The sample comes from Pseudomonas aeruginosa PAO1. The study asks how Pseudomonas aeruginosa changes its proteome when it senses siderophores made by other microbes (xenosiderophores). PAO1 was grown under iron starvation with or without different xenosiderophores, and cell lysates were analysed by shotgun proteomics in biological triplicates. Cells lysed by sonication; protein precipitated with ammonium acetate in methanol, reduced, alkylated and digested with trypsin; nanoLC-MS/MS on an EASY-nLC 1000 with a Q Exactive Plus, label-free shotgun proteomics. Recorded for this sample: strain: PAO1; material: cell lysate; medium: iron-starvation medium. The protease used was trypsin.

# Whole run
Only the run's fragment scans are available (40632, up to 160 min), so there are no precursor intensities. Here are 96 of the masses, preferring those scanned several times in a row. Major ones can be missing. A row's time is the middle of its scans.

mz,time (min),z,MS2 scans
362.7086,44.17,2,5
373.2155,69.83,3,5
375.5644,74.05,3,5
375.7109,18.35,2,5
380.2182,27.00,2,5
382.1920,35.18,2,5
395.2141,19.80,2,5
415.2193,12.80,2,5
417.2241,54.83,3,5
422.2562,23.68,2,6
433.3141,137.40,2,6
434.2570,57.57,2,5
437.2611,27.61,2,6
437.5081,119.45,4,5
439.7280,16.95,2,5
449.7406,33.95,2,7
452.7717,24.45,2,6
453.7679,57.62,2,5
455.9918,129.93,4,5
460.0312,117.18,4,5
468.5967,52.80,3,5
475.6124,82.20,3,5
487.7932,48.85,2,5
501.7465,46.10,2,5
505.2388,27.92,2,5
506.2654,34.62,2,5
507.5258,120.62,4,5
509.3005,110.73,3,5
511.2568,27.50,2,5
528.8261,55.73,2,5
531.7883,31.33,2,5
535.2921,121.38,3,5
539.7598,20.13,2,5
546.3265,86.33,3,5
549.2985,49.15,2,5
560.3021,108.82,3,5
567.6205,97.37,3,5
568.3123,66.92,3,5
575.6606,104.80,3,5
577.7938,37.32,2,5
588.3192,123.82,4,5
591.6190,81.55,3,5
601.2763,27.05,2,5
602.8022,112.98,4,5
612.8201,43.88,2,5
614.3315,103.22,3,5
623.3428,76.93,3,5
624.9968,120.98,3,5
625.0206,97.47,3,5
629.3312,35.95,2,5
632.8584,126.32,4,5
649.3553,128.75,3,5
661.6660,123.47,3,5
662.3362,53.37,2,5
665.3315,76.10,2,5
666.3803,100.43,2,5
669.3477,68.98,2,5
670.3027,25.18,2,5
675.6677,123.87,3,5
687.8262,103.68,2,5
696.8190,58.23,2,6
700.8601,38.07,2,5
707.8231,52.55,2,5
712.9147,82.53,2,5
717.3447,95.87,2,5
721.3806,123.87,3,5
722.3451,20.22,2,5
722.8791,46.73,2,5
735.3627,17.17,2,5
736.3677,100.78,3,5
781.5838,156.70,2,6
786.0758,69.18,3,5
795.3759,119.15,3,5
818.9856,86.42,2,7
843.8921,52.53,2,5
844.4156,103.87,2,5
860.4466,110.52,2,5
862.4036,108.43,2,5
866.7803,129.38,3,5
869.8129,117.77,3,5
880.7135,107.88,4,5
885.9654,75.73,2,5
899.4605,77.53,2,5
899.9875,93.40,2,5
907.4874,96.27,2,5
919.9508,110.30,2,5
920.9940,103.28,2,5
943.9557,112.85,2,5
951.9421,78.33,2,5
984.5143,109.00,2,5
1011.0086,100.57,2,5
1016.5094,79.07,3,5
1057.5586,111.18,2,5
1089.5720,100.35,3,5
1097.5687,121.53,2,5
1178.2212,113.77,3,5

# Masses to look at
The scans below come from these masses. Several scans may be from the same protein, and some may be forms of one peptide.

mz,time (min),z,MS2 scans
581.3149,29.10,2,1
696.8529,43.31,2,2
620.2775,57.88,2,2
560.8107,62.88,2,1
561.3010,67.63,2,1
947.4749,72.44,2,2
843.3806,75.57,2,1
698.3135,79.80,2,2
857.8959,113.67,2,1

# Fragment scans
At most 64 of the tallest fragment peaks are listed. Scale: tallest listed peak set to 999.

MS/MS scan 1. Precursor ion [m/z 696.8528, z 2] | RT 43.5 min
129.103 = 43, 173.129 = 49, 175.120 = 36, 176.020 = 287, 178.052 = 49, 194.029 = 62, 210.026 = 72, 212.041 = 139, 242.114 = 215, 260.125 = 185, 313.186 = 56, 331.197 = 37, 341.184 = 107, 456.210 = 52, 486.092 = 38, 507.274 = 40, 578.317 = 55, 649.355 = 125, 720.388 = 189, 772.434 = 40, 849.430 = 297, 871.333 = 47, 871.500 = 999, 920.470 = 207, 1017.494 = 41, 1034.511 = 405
Proposed peptides:
#1 TGTVNAEAAATTGTK [99%]
What each peak is:
- y_1-H2O, 129.103
- b_3-H2O, 242.114
- b_3, 260.125
- b_4-H2O, 341.184
- b_5-NH3, 456.210
- y_5, 507.274
- y_6, 578.317
- y_7, 649.355
- y_8, 720.388
- y_9, 849.430
- y_10, 920.470
- y_11-NH3, 1017.494
- y_11, 1034.511

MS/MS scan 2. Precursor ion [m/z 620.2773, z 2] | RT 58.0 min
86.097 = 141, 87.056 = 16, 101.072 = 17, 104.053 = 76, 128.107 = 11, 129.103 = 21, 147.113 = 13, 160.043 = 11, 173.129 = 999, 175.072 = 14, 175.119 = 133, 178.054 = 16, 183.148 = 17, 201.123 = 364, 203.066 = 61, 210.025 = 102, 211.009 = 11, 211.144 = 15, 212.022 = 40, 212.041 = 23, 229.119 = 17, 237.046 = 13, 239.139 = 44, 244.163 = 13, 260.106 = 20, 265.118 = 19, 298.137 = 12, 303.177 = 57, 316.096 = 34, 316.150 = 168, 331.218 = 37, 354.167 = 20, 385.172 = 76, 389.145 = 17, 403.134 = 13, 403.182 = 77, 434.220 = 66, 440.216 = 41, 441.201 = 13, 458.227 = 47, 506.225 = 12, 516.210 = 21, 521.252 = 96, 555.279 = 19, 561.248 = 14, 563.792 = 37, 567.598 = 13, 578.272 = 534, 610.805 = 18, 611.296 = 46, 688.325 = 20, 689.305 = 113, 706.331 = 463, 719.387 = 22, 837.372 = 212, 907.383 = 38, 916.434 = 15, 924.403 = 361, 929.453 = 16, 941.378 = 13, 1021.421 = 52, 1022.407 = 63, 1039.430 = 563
Proposed peptides:
#1 SLDSMQGSMQR [99%]
What each peak is:
- imm L/I, 86.097
- imm Q, 101.072
- imm M, 104.053
- a_2, 173.129
- int. DS-CO, 175.072
- y_1, 175.119
- b_2, 201.123
- int. DS, 203.066
- int. LD, 229.119
- int. MQ, 260.106
- b_3-H2O, 298.137
- y_2, 303.177
- b_3, 316.150
- b_4-H2O, 385.172
- b_4, 403.182
- y_3, 434.220
- b_5-H2O, 516.210
- y_4, 521.252
- y_5-NH3, 561.248
- y_5, 578.272
- y_6-H2O, 688.325
- y_6-NH3, 689.305
- y_6, 706.331
- y_7, 837.372
- y_8-NH3, 907.383
- y_8, 924.403
- y_9-H2O, 1021.421
- y_9-NH3, 1022.407
- y_9, 1039.430

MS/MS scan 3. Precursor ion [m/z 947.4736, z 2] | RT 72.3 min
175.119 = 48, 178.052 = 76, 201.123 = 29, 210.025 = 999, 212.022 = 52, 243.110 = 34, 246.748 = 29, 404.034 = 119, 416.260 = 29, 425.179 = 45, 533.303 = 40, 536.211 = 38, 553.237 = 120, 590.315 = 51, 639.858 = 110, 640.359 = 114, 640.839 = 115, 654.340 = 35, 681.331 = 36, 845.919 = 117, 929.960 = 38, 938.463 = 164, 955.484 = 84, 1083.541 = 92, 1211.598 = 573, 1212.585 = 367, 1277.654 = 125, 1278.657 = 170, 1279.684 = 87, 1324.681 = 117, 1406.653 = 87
Proposed peptides:
#1 QANQQIGAQTSAYSGLTR [90%]
What each peak is:
- y_1, 175.119
- b_4-NH3, 425.179
- y_5, 533.303
- b_5-NH3, 553.237
- precursor-H2O++, 938.463
- y_9, 955.484
- y_10, 1083.541
- y_12, 1211.598
- y_13, 1324.681

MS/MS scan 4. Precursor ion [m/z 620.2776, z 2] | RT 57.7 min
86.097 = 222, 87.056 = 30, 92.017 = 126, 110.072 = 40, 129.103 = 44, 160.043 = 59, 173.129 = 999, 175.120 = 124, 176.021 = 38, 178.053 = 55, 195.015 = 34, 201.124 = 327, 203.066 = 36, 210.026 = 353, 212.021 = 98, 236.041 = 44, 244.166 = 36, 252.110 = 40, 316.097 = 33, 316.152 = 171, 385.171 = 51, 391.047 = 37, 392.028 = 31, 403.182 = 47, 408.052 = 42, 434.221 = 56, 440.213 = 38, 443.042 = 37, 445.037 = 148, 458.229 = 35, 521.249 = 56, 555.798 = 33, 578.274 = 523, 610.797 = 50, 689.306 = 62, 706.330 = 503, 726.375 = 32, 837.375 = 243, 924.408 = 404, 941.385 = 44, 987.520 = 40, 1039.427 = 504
Same precursor as scan 2 and at about the same time. Recurring here: scan 2's y_1, y_3, y_4, y_5, y_6, y_7, y_8 and y_9.
Proposed peptides:
#1 SLDSMQGSMQR [99%]
What each peak is:
- imm L/I, 86.097
- a_2, 173.129
- y_1, 175.120
- b_2, 201.124
- int. DS, 203.066
- b_3, 316.152
- b_4-H2O, 385.171
- b_4, 403.182
- y_3, 434.221
- y_4, 521.249
- y_5, 578.274
- y_6-NH3, 689.306
- y_6, 706.330
- y_7, 837.375
- y_8, 924.408
- y_9, 1039.427

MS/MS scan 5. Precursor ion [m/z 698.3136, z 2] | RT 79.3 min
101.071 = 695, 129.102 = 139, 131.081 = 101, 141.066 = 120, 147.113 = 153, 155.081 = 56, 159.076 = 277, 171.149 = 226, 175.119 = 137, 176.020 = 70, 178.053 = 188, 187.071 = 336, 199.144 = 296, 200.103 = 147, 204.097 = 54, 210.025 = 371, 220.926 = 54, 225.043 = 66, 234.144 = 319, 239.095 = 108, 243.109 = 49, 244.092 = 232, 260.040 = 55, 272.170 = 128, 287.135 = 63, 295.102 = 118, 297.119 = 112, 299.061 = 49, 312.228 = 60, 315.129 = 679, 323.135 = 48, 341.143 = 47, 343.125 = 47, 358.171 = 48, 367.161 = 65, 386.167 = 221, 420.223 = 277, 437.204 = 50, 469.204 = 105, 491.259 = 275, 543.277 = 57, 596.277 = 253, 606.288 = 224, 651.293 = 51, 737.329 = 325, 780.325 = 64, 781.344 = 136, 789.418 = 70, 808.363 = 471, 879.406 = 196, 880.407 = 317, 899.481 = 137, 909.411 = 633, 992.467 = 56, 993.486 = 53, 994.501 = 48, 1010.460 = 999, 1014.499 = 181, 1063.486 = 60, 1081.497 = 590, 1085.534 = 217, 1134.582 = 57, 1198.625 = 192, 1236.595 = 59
Proposed peptides:
#1 ADQATTAMDAWSK [99%]
What each peak is:
- imm Q, 101.071
- y_1-H2O, 129.102
- y_1, 147.113
- a_2, 159.076
- b_2, 187.071
- int. QA, 200.103
- y_2, 234.144
- int. DQ, 244.092
- a_3, 287.135
- b_3-H2O, 297.119
- b_3, 315.129
- a_4, 358.171
- b_4, 386.167
- y_3, 420.223
- b_5-H2O, 469.204
- y_4, 491.259
- y_11-H2O++, 596.277
- y_5, 606.288
- y_6, 737.329
- y_7, 808.363
- y_8, 909.411
- y_9, 1010.460
- y_10-H2O, 1063.486
- y_10, 1081.497
Another precursor seems to contribute: VVLADGSVLMQHK/2 at m/z 698.88, with b_2 199.144, b_3 312.228, y_8 899.481, y_9 1014.499, y_10 1085.534, y_11 1198.625

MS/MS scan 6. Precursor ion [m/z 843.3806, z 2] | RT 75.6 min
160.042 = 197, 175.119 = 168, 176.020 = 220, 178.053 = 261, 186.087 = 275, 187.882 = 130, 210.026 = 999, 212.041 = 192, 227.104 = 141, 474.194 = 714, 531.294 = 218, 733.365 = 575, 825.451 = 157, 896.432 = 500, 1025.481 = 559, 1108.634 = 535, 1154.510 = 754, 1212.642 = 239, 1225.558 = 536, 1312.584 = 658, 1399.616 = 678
Proposed peptides:
#1 NATSSAEEYAMVQER [90%]
What each peak is:
- y_1, 175.119
- b_2, 186.087
- y_4, 531.294
- y_6, 733.365
- y_7, 896.432
- y_8, 1025.481
- y_9, 1154.510
- y_10, 1225.558
- y_11, 1312.584
- y_12, 1399.616

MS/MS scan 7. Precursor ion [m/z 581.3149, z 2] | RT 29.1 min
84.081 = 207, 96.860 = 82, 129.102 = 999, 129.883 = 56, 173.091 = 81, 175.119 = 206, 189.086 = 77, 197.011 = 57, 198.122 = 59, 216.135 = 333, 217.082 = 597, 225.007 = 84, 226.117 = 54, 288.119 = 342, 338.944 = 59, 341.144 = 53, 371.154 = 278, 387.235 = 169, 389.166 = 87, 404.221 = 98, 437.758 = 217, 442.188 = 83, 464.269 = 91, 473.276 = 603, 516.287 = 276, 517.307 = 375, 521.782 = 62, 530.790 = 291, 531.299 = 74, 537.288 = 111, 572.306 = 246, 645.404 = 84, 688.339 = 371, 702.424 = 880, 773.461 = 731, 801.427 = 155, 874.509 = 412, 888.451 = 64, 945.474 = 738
Proposed peptides:
#1 TDATAGKLQTR [99%]
What each peak is:
- imm K-NH3, 84.081
- int. AT, 173.091
- y_1, 175.119
- a_2, 189.086
- b_2, 217.082
- b_3, 288.119
- b_4-H2O, 371.154
- y_7++, 387.235
- b_4, 389.166
- y_3, 404.221
- y_8++, 437.758
- b_5-H2O, 442.188
- y_9-H2O++, 464.269
- y_9++, 473.276
- y_4, 517.307
- y_10-H2O++, 521.782
- y_10++, 530.790
- precursor-H2O++, 572.306
- y_5, 645.404
- y_6, 702.424
- y_7, 773.461
- y_8, 874.509

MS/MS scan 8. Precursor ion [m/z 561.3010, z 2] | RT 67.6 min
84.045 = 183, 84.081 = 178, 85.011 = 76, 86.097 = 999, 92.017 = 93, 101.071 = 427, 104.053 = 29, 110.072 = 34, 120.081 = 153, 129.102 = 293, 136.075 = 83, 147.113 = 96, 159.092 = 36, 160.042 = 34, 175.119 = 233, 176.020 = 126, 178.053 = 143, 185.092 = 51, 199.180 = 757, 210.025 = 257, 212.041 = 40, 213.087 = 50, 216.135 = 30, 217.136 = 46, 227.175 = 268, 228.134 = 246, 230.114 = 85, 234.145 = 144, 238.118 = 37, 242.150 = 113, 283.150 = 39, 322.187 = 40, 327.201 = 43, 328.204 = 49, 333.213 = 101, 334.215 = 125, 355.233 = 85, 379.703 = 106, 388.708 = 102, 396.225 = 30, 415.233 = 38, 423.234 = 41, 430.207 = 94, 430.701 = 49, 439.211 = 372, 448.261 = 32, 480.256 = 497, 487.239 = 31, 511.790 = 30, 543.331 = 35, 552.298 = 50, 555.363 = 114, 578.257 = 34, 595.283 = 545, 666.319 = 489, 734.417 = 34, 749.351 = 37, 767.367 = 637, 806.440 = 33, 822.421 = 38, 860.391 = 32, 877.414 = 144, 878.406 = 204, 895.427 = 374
Proposed peptides:
#1 LLQTAN(+0.98)GTFR [99%]
What each peak is:
- imm Q-NH3, 84.045
- imm L/I, 86.097
- imm Q, 101.071
- imm F, 120.081
- y_1, 175.119
- a_2, 199.180
- b_2, 227.175
- int. QT, 230.114
- int. LQ, 242.150
- y_2, 322.187
- b_3, 355.233
- y_3, 423.234
- y_8-H2O++, 439.211
- y_4, 480.256
- precursor-H2O++, 552.298
- y_5-NH3, 578.257
- y_5, 595.283
- y_6, 666.319
- y_7-H2O, 749.351
- y_7, 767.367
- y_8-H2O, 877.414
- y_8-NH3, 878.406
- y_8, 895.427

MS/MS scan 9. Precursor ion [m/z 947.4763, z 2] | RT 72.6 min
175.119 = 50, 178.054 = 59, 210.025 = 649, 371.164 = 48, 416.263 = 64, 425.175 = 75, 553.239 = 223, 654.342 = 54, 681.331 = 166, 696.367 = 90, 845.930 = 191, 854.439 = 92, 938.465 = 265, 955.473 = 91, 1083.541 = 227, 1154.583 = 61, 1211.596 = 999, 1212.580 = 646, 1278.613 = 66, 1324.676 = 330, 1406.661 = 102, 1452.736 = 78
Same precursor as scan 3 and at about the same time. Recurring here: scan 3's y_1, y_9, y_10, y_12 and y_13.
Proposed peptides:
#1 QANQQIGAQTSAYSGLTR [99%]
What each peak is:
- y_1, 175.119
- int. NQQ, 371.164
- b_4-NH3, 425.175
- b_5-NH3, 553.239
- y_13-NH3++, 654.342
- y_6, 696.367
- y_8, 854.439
- precursor-H2O++, 938.465
- y_9, 955.473
- y_10, 1083.541
- y_11, 1154.583
- y_12, 1211.596
- y_13, 1324.676
- y_14, 1452.736

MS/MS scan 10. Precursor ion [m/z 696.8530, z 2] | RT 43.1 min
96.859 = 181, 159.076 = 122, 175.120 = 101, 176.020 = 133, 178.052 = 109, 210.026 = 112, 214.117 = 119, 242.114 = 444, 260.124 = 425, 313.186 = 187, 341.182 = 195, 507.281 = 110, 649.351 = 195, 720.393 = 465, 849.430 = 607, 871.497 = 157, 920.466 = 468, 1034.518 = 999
The same precursor as scan 1 and at about the same time. Shared peaks include that scan's b_3, y_5, y_7, y_8, y_9, y_10 and y_11.
Proposed peptides:
#1 TGTVNAEAAATTGTK [99%]
What each peak is:
- b_2, 159.076
- int. VN, 214.117
- b_3-H2O, 242.114
- b_3, 260.124
- b_4-H2O, 341.182
- y_5, 507.281
- y_7, 649.351
- y_8, 720.393
- y_9, 849.430
- y_10, 920.466
- y_11, 1034.518

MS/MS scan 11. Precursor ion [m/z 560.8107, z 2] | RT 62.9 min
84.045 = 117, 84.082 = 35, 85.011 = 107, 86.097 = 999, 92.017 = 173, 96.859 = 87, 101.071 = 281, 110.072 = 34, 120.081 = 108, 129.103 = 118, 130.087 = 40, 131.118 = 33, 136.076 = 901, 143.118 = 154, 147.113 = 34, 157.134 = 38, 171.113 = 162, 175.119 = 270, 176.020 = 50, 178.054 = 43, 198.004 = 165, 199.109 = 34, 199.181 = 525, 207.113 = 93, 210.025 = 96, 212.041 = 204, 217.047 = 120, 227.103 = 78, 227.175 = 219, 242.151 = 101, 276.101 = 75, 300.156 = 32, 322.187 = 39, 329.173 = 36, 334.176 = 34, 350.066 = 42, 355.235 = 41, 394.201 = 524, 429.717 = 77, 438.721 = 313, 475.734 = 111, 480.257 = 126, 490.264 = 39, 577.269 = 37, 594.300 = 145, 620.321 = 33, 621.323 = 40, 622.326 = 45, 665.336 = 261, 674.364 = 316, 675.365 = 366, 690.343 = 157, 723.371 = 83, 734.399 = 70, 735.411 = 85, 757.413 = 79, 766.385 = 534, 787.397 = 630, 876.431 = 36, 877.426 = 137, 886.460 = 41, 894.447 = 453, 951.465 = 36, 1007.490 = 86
Compared with scan 8, this peptide measures about 0.98 Da lighter. Shared peaks include that scan's b_2, b_3, y_1, y_2 and y_4. Moved by the same mass: scan 8's y_5 to 594.300, y_6 to 665.336, y_7 to 766.385, y_8 to 894.447.
Proposed peptides:
#1 LLQTANGTFR [99%]
What each peak is:
- imm Q-NH3, 84.045
- imm L/I, 86.097
- imm Q, 101.071
- imm F, 120.081
- y_1, 175.119
- a_2, 199.181
- b_2, 227.175
- int. LQ, 242.151
- y_2, 322.187
- b_3, 355.235
- y_8-H2O++, 438.721
- y_4, 480.257
- y_5-NH3, 577.269
- y_5, 594.300
- y_6, 665.336
- y_7, 766.385
- y_8-H2O, 876.431
- y_8-NH3, 877.426
- y_8, 894.447

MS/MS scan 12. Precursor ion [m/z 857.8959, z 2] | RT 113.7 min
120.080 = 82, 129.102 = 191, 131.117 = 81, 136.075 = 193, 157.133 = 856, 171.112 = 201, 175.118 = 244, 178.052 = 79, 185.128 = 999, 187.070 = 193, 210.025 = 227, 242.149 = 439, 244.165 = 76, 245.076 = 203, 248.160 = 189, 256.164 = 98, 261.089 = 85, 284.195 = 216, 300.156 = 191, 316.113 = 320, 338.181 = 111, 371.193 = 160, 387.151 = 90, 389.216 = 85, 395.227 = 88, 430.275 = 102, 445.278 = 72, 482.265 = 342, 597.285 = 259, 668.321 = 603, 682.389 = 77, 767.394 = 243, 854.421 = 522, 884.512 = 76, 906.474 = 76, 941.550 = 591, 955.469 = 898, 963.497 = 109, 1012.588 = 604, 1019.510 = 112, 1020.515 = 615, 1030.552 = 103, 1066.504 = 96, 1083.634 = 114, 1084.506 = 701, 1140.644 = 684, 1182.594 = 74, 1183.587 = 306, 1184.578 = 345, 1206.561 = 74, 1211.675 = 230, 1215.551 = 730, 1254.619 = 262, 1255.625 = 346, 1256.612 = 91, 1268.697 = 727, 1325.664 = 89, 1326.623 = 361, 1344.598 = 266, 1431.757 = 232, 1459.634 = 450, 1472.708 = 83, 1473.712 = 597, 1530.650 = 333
Proposed peptides:
#1 ALADEMETSVADSFTK [99%]
What each peak is:
- imm F, 120.080
- y_1-H2O, 129.102
- a_2, 157.133
- b_2, 185.128
- int. AD, 187.070
- int. DE, 245.076
- y_2, 248.160
- b_3, 256.164
- int. EM, 261.089
- int. LAD, 300.156
- int. ADE, 316.113
- b_4, 371.193
- y_3, 395.227
- y_4, 482.265
- y_5, 597.285
- y_6, 668.321
- y_7, 767.394
- y_8, 854.421
- y_9, 955.469
- y_10-H2O, 1066.504
- y_10, 1084.506
- y_11, 1215.551
- y_12, 1344.598
- y_13, 1459.634
- y_14, 1530.650
Another precursor seems to contribute: VAIYGAGAAGNQLVAALR/2 at m/z 857.99, with b_2 171.112, y_1 175.118, b_3 284.195, y_4 430.275, y_9 941.550, y_10 1012.588, y_12 1140.644, y_13 1211.675, y_14 1268.697, y_15 1431.757

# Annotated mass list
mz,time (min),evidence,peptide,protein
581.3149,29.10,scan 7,TDATAGKLQTR,Tape measure domain-containing protein (A0A241XRR6)
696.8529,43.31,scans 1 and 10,TGTVNAEAAATTGTK,Tape measure domain-containing protein (A0A241XRR6)
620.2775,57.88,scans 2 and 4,SLDSMQGSMQR,Tape measure domain-containing protein (A0A241XRR6)
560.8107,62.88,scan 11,LLQTANGTFR,Tape measure domain-containing protein (A0A241XRR6)
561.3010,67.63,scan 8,LLQTAN(+0.98)GTFR,Tape measure domain-containing protein (A0A241XRR6)
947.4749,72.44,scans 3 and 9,QANQQIGAQTSAYSGLTR,Tape measure domain-containing protein (A0A241XRR6)
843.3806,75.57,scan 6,NATSSAEEYAMVQER,Tape measure domain-containing protein (A0A241XRR6)
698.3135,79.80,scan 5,ADQATTAMDAWSK,Tape measure domain-containing protein (A0A241XRR6)
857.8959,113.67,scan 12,ALADEMETSVADSFTK,Tape measure domain-containing protein (A0A241XRR6)

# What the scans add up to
- Scans 1, 2, 3, 4, 5, 6, 7, 8, 9, 10, 11 and 12: 8 peptides of Tape measure domain-containing protein (CAZ10_14715, A0A241XRR6). These scans cover residues 29-50, 60-77, 107-131, 175-187, 251-266 and 432-446 of its 829 residues.